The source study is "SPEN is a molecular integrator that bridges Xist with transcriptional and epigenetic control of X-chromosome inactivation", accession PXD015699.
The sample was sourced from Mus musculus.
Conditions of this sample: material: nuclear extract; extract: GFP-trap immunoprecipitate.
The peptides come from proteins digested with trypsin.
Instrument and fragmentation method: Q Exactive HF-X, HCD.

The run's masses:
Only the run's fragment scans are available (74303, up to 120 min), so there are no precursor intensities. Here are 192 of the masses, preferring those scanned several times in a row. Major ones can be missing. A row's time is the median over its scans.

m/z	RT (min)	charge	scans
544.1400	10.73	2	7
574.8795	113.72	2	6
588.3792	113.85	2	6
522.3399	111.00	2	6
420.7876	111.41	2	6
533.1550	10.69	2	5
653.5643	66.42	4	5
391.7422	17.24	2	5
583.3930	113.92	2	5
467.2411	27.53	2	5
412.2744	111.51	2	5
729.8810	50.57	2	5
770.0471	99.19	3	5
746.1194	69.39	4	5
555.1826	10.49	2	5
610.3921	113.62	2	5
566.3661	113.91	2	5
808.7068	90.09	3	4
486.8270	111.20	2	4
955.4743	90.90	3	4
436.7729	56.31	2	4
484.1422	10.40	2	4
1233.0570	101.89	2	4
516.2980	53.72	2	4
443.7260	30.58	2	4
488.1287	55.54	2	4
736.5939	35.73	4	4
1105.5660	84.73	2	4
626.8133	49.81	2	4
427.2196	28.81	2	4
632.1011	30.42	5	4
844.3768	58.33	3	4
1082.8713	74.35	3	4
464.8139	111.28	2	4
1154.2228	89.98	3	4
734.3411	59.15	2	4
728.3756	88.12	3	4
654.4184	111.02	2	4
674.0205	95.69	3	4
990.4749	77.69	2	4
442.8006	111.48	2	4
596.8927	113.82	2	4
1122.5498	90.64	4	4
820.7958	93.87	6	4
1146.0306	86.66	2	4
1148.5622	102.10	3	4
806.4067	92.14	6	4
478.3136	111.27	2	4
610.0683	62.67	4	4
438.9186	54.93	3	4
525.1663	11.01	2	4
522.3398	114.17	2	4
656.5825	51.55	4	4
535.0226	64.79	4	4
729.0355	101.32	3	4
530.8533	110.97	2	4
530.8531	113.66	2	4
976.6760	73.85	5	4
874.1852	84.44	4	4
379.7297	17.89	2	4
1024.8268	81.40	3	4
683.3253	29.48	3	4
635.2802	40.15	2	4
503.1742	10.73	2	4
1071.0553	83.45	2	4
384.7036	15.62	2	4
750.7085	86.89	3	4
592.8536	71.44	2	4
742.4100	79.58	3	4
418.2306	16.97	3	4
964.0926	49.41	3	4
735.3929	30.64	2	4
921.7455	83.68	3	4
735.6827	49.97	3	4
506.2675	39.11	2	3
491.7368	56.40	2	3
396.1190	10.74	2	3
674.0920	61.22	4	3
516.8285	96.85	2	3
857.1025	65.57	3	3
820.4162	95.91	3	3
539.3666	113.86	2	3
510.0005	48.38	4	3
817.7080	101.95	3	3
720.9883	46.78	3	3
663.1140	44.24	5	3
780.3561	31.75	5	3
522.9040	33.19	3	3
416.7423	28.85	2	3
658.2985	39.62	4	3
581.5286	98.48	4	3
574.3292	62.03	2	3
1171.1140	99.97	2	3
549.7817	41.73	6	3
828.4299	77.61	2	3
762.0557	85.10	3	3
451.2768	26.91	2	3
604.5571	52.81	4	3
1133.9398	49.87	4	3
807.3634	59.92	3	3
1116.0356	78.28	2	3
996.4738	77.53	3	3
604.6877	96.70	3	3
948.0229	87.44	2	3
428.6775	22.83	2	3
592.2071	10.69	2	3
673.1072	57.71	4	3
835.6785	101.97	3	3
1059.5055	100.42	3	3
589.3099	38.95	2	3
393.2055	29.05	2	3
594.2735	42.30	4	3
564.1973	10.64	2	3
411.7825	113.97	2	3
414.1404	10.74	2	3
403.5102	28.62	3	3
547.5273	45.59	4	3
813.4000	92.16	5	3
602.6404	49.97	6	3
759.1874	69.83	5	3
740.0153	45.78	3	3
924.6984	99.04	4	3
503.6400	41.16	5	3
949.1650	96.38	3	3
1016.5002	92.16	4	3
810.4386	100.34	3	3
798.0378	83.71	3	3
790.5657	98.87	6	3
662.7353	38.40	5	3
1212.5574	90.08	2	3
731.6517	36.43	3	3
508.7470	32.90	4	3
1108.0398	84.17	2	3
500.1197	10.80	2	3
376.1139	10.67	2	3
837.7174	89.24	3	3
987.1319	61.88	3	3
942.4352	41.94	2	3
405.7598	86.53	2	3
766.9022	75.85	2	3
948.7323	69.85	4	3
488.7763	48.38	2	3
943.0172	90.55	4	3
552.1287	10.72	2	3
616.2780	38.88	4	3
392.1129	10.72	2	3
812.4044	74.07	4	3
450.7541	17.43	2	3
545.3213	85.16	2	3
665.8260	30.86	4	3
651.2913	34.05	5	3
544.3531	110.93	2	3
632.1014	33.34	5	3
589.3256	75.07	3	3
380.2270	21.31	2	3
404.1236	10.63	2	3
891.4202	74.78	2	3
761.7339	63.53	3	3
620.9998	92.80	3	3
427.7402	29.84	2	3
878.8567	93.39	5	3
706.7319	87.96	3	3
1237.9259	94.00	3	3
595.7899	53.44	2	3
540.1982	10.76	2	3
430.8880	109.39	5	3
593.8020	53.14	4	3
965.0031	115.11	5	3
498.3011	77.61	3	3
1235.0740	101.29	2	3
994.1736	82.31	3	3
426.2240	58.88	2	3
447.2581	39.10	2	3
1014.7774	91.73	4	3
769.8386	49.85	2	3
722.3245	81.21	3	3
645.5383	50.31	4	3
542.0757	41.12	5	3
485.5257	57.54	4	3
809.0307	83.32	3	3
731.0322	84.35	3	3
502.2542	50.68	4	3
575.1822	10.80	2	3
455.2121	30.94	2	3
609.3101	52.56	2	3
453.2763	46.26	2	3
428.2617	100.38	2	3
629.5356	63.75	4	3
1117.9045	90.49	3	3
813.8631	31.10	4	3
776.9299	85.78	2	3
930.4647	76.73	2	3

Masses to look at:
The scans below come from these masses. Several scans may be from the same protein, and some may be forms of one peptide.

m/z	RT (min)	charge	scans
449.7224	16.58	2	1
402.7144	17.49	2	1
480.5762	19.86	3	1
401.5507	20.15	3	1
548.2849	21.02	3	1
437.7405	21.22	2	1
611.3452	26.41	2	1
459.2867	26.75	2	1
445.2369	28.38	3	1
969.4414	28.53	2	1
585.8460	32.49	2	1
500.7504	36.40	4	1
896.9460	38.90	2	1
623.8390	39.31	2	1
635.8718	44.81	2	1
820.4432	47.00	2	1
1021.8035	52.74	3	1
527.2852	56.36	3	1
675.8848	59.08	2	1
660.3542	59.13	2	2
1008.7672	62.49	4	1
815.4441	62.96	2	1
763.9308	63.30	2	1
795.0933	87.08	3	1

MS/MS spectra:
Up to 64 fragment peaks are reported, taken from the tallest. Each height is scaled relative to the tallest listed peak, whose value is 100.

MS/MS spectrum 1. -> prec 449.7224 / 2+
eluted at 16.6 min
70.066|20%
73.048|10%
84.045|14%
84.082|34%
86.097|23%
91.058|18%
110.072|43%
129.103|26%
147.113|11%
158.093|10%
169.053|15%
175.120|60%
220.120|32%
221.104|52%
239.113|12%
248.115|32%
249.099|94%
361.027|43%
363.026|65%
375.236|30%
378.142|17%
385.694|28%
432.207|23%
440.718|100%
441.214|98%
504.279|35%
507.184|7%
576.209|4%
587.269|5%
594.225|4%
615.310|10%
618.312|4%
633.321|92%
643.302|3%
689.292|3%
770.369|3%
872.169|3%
Possible sequences:
1. QHEESLR (99%)
Ion assignments: parent-H2O 2+ 440.718 | parent-NH3 2+ 441.214 | b2-NH3 249.099 | y5 633.321 | y1 175.120 | H immonium 110.072 | y4 504.279 | b2-H2O 248.115 | y3 375.236 | y6 2+ 385.694 | L/I immonium 86.097 | b3-NH3 378.142 | E-H2O immonium 84.045 | y1-NH3 158.093 | y5-H2O 615.310 | b4-NH3 507.184

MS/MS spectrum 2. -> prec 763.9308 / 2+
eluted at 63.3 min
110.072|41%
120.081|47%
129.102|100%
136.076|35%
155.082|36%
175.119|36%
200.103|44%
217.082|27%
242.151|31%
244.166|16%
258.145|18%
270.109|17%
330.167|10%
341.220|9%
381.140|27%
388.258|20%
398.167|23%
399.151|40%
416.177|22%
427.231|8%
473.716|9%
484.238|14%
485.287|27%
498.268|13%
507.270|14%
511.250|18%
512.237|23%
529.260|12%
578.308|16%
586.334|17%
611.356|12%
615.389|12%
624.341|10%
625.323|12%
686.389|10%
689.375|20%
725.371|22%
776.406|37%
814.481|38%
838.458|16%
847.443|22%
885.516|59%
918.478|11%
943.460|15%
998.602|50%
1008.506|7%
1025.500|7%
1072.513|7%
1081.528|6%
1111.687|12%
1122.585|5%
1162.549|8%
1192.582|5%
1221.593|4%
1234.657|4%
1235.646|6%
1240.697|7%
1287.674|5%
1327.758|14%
Possible sequences:
1. QASEILAAQNLLQK (99%)
Ion assignments: y1-H2O 129.102 | y8 885.516 | y9 998.602 | b2 200.103 | b4-NH3 399.151 | y7 814.481 | b5-NH3 512.237 | b4-H2O 398.167 | b4 416.177 | y3 388.258 | b5-H2O 511.250 | y2-NH3 258.145 | b3-NH3 270.109 | y12 1327.758 | y10 1111.687 | y5 615.389 | b5 529.260 | b6-NH3 625.323 | int(SEI) 330.167 | b6-H2O 624.341 | int(NLL) 341.220 | int(AQNL) 427.231 | b10-H2O 1008.506 | b11-NH3 1122.585

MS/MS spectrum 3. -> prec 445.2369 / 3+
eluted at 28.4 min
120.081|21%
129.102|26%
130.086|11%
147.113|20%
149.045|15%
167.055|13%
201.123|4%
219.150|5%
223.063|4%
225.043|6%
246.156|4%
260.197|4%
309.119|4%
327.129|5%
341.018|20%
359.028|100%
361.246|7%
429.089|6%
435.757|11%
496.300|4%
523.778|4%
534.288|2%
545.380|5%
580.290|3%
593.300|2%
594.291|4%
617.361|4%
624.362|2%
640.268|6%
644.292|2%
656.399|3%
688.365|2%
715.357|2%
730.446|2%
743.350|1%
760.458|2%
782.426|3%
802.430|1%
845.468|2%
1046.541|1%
Possible sequences:
1. SSLSNDINEKVK (90%)
Ion assignments: y1-H2O 129.102 | y1 147.113 | y1-NH3 130.086 | y9 2+ 523.778 | y5 617.361 | b11 2+ 594.291 | y6 730.446 | y7 845.468 | y9 1046.541

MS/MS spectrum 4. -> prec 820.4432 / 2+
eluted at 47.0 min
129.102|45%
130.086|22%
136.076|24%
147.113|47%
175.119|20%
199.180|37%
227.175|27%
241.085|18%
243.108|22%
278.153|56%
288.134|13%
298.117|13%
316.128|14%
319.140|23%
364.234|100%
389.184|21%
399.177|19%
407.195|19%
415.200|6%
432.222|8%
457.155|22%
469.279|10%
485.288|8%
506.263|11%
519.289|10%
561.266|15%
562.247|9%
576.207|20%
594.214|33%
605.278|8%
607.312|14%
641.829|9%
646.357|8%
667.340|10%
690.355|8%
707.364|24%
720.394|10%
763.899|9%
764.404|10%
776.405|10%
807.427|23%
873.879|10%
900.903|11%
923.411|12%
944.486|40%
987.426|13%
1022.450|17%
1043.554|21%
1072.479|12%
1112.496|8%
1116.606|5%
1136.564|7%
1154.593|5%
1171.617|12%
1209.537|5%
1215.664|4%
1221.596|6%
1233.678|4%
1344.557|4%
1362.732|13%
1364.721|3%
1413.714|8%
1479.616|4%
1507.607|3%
Possible sequences:
1. LLNQQVHSLTVEMK (99%)
Ion assignments: y2 278.153 | y1 147.113 | y1-H2O 129.102 | y8 944.486 | a2 199.180 | b2 227.175 | y12 2+ 707.364 | y7 807.427 | int(NQ) 243.108 | y1-NH3 130.086 | y3-H2O 389.184 | y9 1043.554 | y3 407.195 | y5 607.312 | b12 1362.732 | y10 1171.617 | y4 506.263 | b4 469.279 | y13 2+ isotope 764.404 | y6 720.394 | y13 2+ 763.899 | y11-NH3 2+ 641.829 | y12 1413.714 | y10-NH3 1154.593 | b10-H2O 1116.606

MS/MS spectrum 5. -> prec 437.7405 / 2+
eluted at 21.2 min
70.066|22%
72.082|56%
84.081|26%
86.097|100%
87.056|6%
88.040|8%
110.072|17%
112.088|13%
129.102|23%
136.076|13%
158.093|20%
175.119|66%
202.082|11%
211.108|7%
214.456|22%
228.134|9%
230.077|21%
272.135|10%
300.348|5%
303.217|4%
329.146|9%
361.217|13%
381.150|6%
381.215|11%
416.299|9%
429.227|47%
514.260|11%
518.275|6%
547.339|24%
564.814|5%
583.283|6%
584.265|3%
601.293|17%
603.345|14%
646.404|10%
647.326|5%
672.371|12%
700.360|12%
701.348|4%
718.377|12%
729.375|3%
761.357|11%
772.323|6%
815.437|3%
Possible sequences:
1. RDLESVR (98%)
Ion assignments: L/I immonium 86.097 | y1 175.119 | V immonium 72.082 | parent-NH3 2+ 429.227 | y1-NH3 158.093 | b5 601.293 | y5 603.345 | R-NH3 immonium 112.088 | y3 361.217 | a6 672.371 | b6 700.360 | y6 718.377 | b4 514.260 | b2 272.135 | D immonium 88.040 | b5-H2O 583.283 | y6-NH3 701.348 | b5-NH3 584.265

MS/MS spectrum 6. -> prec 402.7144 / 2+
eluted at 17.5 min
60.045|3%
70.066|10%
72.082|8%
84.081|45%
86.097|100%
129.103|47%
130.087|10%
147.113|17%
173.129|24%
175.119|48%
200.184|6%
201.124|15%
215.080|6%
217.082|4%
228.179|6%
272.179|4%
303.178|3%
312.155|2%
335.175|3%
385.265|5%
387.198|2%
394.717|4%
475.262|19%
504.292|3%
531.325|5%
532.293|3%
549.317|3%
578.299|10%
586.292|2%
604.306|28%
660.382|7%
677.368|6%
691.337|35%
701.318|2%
Possible sequences:
1. LSEATQR (99%)
Ion assignments: L/I immonium 86.097 | y1 175.119 | y6 691.337 | y5 604.306 | a2 173.129 | y4 475.262 | b2 201.124 | int(SE) 217.082 | S immonium 60.045 | y2 303.178 | y3-NH3 387.198 | y5-H2O 586.292 | b3-H2O 312.155

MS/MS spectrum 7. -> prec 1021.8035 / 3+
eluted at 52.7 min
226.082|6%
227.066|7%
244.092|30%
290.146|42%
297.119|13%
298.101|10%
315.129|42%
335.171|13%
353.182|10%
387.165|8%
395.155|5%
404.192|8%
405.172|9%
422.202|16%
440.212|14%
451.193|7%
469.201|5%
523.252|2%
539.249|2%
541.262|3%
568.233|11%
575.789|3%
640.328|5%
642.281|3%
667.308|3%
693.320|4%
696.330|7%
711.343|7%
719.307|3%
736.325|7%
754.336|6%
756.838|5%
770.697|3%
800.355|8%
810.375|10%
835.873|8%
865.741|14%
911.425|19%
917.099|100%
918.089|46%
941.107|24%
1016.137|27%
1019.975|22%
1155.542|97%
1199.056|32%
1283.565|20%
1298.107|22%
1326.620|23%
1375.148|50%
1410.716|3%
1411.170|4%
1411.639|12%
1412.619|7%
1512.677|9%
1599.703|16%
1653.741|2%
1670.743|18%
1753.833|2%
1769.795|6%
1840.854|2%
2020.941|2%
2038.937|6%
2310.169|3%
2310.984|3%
Possible sequences:
1. QDAPGPTSPSSPTAVASTQSAEWNKYDDR (99%)
Ion assignments: y26 3+ 917.099 | y21 2+ 1155.542 | y26 2+ 1375.148 | b3 315.129 | y2 290.146 | y22 2+ 1199.056 | b2 244.092 | parent-NH3 3+ 1016.137 | y25 2+ 1326.620 | y18 2+ 1019.975 | y24 2+ 1298.107 | y10 1283.565 | y14 1670.743 | y13 1599.703 | int(PGPTS) 440.212 | b3-H2O 297.119 | y11 1411.639 | y4 568.233 | y6 810.375 | int(PGPT) 353.182 | b3-NH3 298.101 | y12 1512.677 | y3 405.172 | y13 2+ 800.355 | y14 2+ 835.873 | y3-H2O 387.165 | b2-NH3 227.066 | b8-H2O 736.325 | b5-H2O 451.193 | y5 696.330 | b8 754.336 | y18 2038.937 | y15 1769.795 | b2-H2O 226.082 | b5 469.201 | y12 2+ 756.838 | b4-NH3 395.155 | int(PSSPTA) 541.262 | y10 2+ 642.281 | b7 667.308 | y18-H2O 2020.941 | y16 1840.854 | y14-NH3 1653.741

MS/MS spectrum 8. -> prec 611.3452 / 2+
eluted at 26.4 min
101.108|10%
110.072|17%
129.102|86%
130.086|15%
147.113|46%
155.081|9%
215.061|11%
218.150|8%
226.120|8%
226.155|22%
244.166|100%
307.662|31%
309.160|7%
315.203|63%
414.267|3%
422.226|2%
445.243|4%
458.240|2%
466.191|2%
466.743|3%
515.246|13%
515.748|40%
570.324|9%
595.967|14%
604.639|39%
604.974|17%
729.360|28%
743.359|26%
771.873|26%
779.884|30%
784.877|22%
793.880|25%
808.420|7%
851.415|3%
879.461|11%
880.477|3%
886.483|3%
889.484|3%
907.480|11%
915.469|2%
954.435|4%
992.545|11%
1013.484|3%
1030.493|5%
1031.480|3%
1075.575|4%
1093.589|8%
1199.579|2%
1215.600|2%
Possible sequences:
1. KTLSSQYVPAK (99%)
Ion assignments: y1-H2O 129.102 | y3 315.203 | y1 147.113 | y1-NH3 130.086 | b8 907.480 | y9 992.545 | y8 879.461 | a1 101.108 | y2 218.150 | y10 1093.589 | b7 808.420 | b8-H2O 2+ 445.243 | b10 1075.575 | y4 414.267 | b8-H2O 889.484 | int(SSQY) 466.191

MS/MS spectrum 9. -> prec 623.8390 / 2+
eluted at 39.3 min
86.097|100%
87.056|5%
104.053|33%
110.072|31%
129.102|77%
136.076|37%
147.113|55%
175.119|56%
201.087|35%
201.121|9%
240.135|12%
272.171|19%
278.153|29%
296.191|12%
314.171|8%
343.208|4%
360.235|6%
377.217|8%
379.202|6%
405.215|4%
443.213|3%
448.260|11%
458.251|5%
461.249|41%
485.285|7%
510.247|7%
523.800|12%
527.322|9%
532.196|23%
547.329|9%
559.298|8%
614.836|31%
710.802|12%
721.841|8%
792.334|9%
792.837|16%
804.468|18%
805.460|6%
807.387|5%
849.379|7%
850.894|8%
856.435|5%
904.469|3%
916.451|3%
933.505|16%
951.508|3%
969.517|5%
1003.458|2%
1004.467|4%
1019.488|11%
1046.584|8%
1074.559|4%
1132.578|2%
Possible sequences:
1. EALEKEVGIMK (99%)
Ion assignments: L/I immonium 86.097 | y1-H2O 129.102 | y1 147.113 | b2 201.087 | M immonium 104.053 | parent-H2O 2+ 614.836 | y2 278.153 | y7 804.468 | y8 933.505 | y9 2+ 523.800 | y4 448.260 | y5 547.329 | y9 1046.584 | b3 314.171 | b8 856.435 | b9 969.517 | y8-H2O 2+ 458.251 | b4 443.213 | b9-H2O 951.508

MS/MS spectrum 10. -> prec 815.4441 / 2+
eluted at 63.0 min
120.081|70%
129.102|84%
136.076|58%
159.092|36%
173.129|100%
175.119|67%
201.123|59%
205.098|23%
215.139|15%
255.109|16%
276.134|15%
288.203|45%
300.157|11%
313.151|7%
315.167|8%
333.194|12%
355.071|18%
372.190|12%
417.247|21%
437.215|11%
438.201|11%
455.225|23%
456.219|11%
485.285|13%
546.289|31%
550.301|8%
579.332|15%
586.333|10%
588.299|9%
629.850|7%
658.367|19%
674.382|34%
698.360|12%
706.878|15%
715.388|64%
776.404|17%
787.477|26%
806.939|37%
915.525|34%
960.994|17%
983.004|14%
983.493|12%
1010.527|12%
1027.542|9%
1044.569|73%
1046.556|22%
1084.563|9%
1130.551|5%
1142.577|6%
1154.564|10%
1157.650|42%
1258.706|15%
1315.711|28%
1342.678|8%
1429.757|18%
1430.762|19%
Possible sequences:
1. SLNGTIEQLKEELR (99%)
Ion assignments: a2 173.129 | y8 1044.569 | y1 175.119 | y12 2+ 715.388 | b2 201.123 | y2 288.203 | y9 1157.650 | parent-NH3 2+ 806.939 | y5 674.382 | y7 915.525 | y4 546.289 | y11 1315.711 | y6 787.477 | b5-H2O 455.225 | y3 417.247 | y11 2+ 658.367 | y12 isotope 1430.762 | y12 1429.757 | y12-NH3 2+ 706.878 | y10 1258.706 | int(TI) 215.139 | y9 2+ 579.332 | b4 372.190 | y8-NH3 1027.542 | b12 1342.678 | b3 315.167 | y10 2+ 629.850

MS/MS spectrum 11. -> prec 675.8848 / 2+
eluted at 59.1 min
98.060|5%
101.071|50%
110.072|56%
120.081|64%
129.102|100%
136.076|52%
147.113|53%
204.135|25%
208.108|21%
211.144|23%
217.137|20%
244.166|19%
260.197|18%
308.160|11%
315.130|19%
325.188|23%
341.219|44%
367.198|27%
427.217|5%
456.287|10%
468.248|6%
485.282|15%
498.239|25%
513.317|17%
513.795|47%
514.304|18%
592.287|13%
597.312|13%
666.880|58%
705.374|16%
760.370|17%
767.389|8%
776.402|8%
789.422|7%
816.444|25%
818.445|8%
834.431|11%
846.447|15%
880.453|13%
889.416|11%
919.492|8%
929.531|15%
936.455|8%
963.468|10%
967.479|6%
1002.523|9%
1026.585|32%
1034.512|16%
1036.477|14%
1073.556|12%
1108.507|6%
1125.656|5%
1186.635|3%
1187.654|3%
Possible sequences:
1. QPVPLEQVEALK (99%)
Ion assignments: y1-H2O 129.102 | parent-H2O 2+ 666.880 | y1 147.113 | a1 101.071 | y9 2+ 513.795 | y9 1026.585 | y7 816.444 | b3 325.188 | b2-H2O 208.108 | y2 260.197 | y8 929.531 | b10-H2O 1073.556 | b3-NH3 308.160 | b9-H2O 1002.523 | int(PLEQ) 468.248 | y10 1125.656

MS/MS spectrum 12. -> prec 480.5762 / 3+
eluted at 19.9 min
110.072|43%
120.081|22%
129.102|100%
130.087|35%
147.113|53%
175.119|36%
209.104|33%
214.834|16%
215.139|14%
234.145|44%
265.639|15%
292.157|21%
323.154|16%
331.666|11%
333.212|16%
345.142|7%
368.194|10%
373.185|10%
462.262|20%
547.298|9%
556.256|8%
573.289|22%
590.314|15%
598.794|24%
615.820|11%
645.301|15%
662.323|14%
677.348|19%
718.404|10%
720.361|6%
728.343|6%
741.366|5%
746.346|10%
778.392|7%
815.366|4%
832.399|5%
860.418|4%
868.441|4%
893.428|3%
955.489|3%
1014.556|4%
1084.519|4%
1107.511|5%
Possible sequences:
1. KRFDDTSQEVSK (99%)
Ion assignments: y1-H2O 129.102 | y1 147.113 | y2 234.145 | y1-NH3 130.087 | F immonium 120.081 | y5-NH3 573.289 | y4 462.262 | y6 677.348 | y3 333.212 | b5-NH3 2+ 323.154 | b5-NH3 645.301 | b4-NH3 2+ 265.639 | y5 590.314 | b5 662.323 | b5 2+ 331.666 | b6-NH3 746.346 | b6-H2O 2+ 373.185 | b4 547.298 | y7 778.392 | int(SQE) 345.142 | parent 2+ 720.361 | b9 1107.511 | b7-H2O 832.399 | y8 893.428

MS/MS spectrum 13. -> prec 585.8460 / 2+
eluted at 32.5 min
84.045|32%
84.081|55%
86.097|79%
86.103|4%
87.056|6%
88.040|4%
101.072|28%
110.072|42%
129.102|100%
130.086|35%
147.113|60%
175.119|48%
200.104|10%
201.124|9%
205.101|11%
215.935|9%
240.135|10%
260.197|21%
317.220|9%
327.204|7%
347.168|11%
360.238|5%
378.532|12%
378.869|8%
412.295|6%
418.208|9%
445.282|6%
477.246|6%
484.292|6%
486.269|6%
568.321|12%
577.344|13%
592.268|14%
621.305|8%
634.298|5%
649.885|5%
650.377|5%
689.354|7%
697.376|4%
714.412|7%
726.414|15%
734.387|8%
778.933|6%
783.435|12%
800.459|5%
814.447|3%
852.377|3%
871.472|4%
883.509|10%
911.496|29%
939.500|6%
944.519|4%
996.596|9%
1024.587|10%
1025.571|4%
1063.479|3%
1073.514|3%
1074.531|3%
Possible sequences:
1. RVVELEGQLK (99%)
Ion assignments: y1-H2O 129.102 | L/I immonium 86.097 | y1 147.113 | K-NH3 immonium 84.081 | y1-NH3 130.086 | E-H2O immonium 84.045 | b8 911.496 | Q immonium 101.072 | y2 260.197 | b6 726.414 | b7 783.435 | b9 1024.587 | y4 445.282 | b4 484.292

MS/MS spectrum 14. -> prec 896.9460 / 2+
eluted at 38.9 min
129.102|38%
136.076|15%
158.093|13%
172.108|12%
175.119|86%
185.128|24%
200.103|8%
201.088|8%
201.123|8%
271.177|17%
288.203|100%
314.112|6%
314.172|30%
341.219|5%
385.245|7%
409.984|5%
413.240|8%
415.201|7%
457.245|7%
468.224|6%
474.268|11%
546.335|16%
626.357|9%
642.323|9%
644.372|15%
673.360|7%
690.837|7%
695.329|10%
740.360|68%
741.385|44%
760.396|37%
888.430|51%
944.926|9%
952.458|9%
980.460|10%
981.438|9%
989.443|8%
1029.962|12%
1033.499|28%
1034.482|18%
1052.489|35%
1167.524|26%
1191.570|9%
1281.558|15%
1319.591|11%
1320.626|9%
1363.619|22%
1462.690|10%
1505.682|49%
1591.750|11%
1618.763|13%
Possible sequences:
1. LAEVGRDYESAQGEIR (99%)
Ion assignments: y2 288.203 | y1 175.119 | y13 2+ 740.360 | parent-NH3 2+ 888.430 | b14 1505.682 | b7 741.385 | y7 760.396 | y9 1052.489 | b3 314.172 | b9 1033.499 | y10 1167.524 | b2 185.128 | y12-NH3 1363.619 | y9-H2O 1034.482 | y2-NH3 271.177 | Y immonium 136.076 | y1-NH3 158.093 | b15 1618.763 | int(AQ-CO) 172.108 | y4 474.268 | y14-NH3 1591.750 | y13-NH3 1462.690 | b11 1191.570 | b6 626.357 | int(AQ) 200.103 | int(AE) 201.088 | b4 413.240 | y6 673.360 | y12 2+ 690.837 | y4-NH3 457.245 | a4 385.245

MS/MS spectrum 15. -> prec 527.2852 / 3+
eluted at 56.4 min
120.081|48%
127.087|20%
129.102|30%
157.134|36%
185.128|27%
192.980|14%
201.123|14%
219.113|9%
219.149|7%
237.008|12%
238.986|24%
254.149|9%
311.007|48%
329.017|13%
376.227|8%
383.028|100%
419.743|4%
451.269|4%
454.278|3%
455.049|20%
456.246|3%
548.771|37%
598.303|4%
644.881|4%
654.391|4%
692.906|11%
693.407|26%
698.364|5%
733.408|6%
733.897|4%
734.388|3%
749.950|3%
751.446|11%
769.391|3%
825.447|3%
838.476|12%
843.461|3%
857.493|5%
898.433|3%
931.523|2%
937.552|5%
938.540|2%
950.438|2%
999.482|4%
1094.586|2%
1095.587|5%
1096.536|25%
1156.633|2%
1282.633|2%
Possible sequences:
1. LALSVPTEKFESMK (99%)
Ion assignments: F immonium 120.081 | y9 2+ 548.771 | a2 157.134 | y1-H2O 129.102 | b2 185.128 | y9 1096.536 | y12 2+ 698.364 | y10 2+ 598.303 | y8 999.482 | int(PTEK) 456.246 | y7 898.433 | y6 769.391 | y11 1282.633

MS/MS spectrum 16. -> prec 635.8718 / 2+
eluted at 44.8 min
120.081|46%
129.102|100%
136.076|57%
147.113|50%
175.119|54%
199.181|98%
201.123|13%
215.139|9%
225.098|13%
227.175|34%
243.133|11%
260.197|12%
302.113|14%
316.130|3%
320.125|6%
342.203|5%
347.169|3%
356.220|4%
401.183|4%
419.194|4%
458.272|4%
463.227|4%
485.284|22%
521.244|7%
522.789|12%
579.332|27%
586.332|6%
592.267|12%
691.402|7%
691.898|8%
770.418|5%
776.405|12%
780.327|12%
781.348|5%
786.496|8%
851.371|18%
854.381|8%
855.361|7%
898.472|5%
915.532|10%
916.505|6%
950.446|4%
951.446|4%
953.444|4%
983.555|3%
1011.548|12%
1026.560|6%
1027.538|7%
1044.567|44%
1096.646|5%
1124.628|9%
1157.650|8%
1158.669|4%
Possible sequences:
1. IIEELREQLK (99%)
Ion assignments: y1-H2O 129.102 | a2 199.181 | y1 147.113 | y8 1044.567 | b2 227.175 | y9 2+ 579.332 | y8 2+ 522.789 | y2 260.197 | b8 1011.548 | int(IE) 243.133 | y7 915.532 | int(IE-CO) 215.139 | b9 1124.628 | y9 1157.650 | y6 786.496 | y8-NH3 1027.538 | y8-H2O 1026.560 | b3 356.220 | y7 2+ 458.272 | a8 983.555

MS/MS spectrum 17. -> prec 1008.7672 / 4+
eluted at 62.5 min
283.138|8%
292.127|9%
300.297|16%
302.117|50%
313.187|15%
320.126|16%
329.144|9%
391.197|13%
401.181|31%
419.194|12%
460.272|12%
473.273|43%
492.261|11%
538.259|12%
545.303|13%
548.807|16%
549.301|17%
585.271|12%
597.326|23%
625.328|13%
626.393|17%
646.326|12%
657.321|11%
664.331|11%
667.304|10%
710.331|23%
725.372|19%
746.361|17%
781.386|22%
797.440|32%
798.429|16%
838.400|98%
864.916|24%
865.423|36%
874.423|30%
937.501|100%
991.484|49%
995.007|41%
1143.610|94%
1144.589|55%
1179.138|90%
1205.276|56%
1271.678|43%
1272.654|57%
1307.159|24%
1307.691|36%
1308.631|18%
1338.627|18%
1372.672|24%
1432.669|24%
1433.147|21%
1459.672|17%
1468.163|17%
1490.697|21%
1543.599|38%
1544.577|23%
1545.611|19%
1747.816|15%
Possible sequences:
1. MSTVSQSLKEAQEANAAILADHRQGQEEIVSLHAEIK (90%)
Ion assignments: y16 2+ 937.501 | b16 2+ 838.400 | y20 2+ 1143.610 | y21 2+ 1179.138 | y33 3+ 1205.276 | b11-H2O 1144.589 | b3-H2O 302.117 | y23 2+ 1271.678 | y17 2+ 995.007 | b17-NH3 2+ 865.423 | y7 797.440 | b4-H2O 401.181 | b17-H2O 2+ 864.916 | y5 597.326 | b13 2+ 710.331 | b14 1490.697 | b3 320.126 | y16 3+ 625.328 | a4 391.197 | b4 419.194 | y4 460.272 | int(EAQ) 329.144 | a3 292.127

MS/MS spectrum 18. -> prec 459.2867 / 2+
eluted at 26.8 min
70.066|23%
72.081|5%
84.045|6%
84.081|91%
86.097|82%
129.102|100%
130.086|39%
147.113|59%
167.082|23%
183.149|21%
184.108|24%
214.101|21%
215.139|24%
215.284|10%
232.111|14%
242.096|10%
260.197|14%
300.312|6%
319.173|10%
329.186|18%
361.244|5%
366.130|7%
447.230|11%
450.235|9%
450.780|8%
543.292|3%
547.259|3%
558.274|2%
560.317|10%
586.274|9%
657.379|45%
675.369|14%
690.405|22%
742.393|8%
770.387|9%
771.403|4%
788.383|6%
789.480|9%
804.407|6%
Possible sequences:
1. KVSELTLK (99%)
Ion assignments: y1-H2O 129.102 | K-NH3 immonium 84.081 | L/I immonium 86.097 | y1 147.113 | y1-NH3 130.086 | y6 690.405 | y2 260.197 | y7 789.480 | E-H2O immonium 84.045 | V immonium 72.081 | y3 361.244

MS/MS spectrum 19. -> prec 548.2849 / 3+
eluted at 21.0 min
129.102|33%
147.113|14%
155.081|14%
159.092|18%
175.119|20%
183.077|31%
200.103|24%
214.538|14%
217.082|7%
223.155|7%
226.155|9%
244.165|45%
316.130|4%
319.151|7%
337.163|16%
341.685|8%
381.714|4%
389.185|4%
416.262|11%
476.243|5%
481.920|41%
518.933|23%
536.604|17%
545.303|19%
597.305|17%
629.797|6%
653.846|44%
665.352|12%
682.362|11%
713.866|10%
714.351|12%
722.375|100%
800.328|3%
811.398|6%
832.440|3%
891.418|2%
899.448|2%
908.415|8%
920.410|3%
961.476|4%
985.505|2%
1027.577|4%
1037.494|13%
Possible sequences:
1. AQHIRPEEHEQLR (99%)
Ion assignments: y11 2+ 722.375 | y10 2+ 653.846 | y11 3+ 481.920 | b2-NH3 183.077 | b2 200.103 | y1 175.119 | y4 545.303 | y9 2+ 597.305 | b3 337.163 | y8 1037.494 | y5 682.362 | y3 416.262 | y11-NH3 2+ 713.866 | y5 2+ 341.685 | b3-H2O 319.151 | y6 811.398 | b8 961.476 | b7 832.440

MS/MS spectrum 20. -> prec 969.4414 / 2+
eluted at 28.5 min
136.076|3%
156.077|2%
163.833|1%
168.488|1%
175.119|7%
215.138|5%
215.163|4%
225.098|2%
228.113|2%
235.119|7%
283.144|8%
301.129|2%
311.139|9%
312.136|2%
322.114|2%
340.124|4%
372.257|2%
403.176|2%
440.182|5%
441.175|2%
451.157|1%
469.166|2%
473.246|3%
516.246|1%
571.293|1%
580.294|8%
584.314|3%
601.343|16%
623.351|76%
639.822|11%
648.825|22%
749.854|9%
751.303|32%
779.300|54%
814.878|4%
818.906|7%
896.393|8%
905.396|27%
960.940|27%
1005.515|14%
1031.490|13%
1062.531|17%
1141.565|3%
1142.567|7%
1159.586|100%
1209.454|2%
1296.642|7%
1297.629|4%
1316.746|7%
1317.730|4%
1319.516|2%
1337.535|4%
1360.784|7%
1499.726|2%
Possible sequences:
1. YFESDHPGPGSYPSNRK (99%)
Ion assignments: y11 1159.586 | b6 779.300 | a6 751.303 | parent-NH3 2+ 960.940 | y12 2+ 648.825 | y10 1062.531 | y5 601.343 | y9 1005.515 | y12-H2O 2+ 639.822 | y14 2+ 749.854 | b2 311.139 | y11 2+ 580.294 | b16 2+ 896.393 | a2 283.144 | int(HP) 235.119 | y11-NH3 1142.567 | y12 1296.642 | b3 440.182 | b12 1337.535 | int(SDH) 340.124 | y11-H2O 1141.565 | y5-NH3 584.314 | Y immonium 136.076 | int(ESDH) 469.166 | int(SDH-H2O) 322.114 | y11-H2O 2+ 571.293

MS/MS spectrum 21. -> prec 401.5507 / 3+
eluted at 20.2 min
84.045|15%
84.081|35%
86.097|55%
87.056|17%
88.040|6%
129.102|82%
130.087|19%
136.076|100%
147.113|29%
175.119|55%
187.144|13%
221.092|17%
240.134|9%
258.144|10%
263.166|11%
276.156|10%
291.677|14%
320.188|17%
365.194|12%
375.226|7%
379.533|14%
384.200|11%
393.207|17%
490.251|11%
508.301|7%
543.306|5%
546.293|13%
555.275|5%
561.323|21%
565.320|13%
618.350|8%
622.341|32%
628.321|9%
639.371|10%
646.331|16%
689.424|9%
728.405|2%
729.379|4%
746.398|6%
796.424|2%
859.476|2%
Possible sequences:
1. NQTLQKDVEK (99%)
Ion assignments: y1-H2O 129.102 | L/I immonium 86.097 | K-NH3 immonium 84.081 | y1 147.113 | y1-NH3 130.087 | a1 87.056 | E-H2O immonium 84.045 | y6-NH3 2+ 365.194 | y4 490.251 | y2 276.156 | y2-H2O 258.144 | y5 618.350 | y3 375.226 | y6 746.398 | D immonium 88.040 | y6-NH3 729.379 | y6-H2O 728.405 | y7 859.476

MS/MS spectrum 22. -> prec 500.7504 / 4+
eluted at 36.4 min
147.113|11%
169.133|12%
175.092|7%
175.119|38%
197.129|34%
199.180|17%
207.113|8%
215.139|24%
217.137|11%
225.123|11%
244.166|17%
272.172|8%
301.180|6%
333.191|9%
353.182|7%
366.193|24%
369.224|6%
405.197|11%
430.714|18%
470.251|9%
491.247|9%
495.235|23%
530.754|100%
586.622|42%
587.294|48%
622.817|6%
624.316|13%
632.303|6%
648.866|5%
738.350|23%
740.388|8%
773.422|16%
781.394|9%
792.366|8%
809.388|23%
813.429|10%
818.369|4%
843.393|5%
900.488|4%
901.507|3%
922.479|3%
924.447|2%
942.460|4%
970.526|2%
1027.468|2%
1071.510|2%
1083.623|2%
Possible sequences:
1. ELQDRNALAEEAREAER (99%)
Ion assignments: y9 2+ 530.754 | y10 2+ 587.294 | y15 3+ 586.622 | y1 175.119 | a2 215.139 | y6 2+ 366.193 | y8 2+ 495.235 | b7-H2O 809.388 | b6-H2O 738.350 | y7 2+ 430.714 | y16 3+ 624.316 | b7-H2O 2+ 405.197 | b2-H2O 225.123 | b3-H2O 353.182 | y11 2+ 622.817 | y7-NH3 843.393 | b8-H2O 922.479

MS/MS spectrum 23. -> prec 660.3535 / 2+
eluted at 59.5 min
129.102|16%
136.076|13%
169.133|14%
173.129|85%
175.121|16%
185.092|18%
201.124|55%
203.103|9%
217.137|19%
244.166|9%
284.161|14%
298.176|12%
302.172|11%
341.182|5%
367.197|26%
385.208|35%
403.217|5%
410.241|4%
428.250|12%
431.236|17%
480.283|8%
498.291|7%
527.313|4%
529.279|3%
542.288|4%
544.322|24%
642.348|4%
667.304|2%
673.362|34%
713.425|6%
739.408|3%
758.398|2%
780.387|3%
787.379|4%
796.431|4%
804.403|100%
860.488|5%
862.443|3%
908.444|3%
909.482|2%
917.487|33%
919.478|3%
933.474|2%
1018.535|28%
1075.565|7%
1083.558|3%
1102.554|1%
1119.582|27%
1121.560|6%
Possible sequences:
1. SLTTIMELQQR (99%)
Ion assignments: y6 804.403 | a2 173.129 | b2 201.124 | b4-H2O 385.208 | y5 673.362 | y7 917.487 | y8 1018.535 | y9 1119.582 | y4 544.322 | int(TT-H2O) 185.092 | y3 431.236 | y1 175.121 | b3-H2O 284.161 | b3 302.172 | int(TT) 203.103 | b5-H2O 498.291 | b4 403.217 | y6-NH3 787.379 | y9-NH3 1102.554

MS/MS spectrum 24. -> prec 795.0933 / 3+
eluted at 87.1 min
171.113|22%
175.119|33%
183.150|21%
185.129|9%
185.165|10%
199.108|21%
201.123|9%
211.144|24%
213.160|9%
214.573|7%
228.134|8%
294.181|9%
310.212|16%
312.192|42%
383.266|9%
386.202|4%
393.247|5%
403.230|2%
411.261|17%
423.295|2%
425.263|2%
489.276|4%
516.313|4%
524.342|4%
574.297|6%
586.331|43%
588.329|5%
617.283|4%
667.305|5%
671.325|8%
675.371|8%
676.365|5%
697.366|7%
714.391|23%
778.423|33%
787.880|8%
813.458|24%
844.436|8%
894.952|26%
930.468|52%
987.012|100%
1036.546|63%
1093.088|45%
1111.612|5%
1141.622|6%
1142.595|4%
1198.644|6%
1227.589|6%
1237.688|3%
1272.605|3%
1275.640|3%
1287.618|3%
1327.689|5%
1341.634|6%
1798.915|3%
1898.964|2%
Possible sequences:
1. TPLVLATQM(+15.99)CRPT(-18.01)ICQLLIDR (55%)
2. TPLVLAT(-18.01)QM(+15.99)CRPTICQLLIDR (20%)
3. another sequence or form (25%)
The doubt is over which residue is modified.
Ion assignments for the first candidate: y17 2+ 987.012 | y18 2+ 1036.546 | y16 2+ 930.468 | y19 2+ 1093.088 | b3 312.192 | y1 175.119 | y15 2+ 894.952 | int(PL) 211.144 | a2 171.113 | b2 199.108 | int(PL-CO) 183.150 | b4 411.261 | int(PLV) 310.212 | int(LV-CO) 185.165 | a4 383.266 | int(LA) 185.129 | b3-H2O 294.181 | int(LV) 213.160 | y20 2+ 1141.622 | b12 1327.689 | b4-H2O 393.247 | b5 524.342 | y3-NH3 386.202 | y4 516.313 | y3 403.230 | int(PLVL) 423.295

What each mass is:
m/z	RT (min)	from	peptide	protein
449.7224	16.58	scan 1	QHEESLR	Uaca
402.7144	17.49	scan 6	LSEATQR	Uaca
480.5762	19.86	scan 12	KRFDDTSQEVSK	Uaca
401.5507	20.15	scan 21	NQTLQKDVEK	Uaca
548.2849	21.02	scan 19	AQHIRPEEHEQLR	Uaca
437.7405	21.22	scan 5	RDLESVR	Uaca
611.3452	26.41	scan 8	KTLSSQYVPAK	Uaca
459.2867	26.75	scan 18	KVSELTLK	Uaca
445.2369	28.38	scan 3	SSLSNDINEKVK	Uaca
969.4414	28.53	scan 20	YFESDHPGPGSYPSNRK	Uaca
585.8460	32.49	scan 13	RVVELEGQLK	Uaca
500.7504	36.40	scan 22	ELQDRNALAEEAREAER	Uaca
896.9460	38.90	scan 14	LAEVGRDYESAQGEIR	Uaca
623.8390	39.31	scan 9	EALEKEVGIMK	Uaca
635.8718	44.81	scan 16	IIEELREQLK	Uaca
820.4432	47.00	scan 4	LLNQQVHSLTVEMK	Uaca
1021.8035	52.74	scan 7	QDAPGPTSPSSPTAVASTQSAEWNKYDDR	Uaca
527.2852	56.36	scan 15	LALSVPTEKFESMK	Uaca
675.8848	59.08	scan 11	QPVPLEQVEALK	Uaca
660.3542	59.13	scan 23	SLTTIMELQQR	Uaca
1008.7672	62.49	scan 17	MSTVSQSLKEAQEANAAILADHRQGQEEIVSLHAEIK	Uaca
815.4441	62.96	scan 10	SLNGTIEQLKEELR	Uaca
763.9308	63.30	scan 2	QASEILAAQNLLQK	Uaca
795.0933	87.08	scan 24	TPLVLATQM(+15.99)CRPT(-18.01)ICQLLIDR (uncertain)	Uaca, if the peptide is right

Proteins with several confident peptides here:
- Scans 1, 2, 3, 4, 5, 6, 7, 8, 9, 10, 11, 12, 13, 14, 15, 16, 17, 18, 19, 20, 21, 22 and 23: 23 peptides of Uveal autoantigen with coiled-coil domains and ankyrin repeats (Uaca, Q8CGB3). These scans cover residues 11-39, 363-369, 380-396, 543-552, 613-622, 628-653, 655-670, 674-693, 706-723, 730-743, 770-776, 855-865, 890-901, 934-970, 1045-1061, 1098-1123, 1125-1138, 1176-1186 and 1291-1301 of its 1411 residues. Scan 24 may belong here too.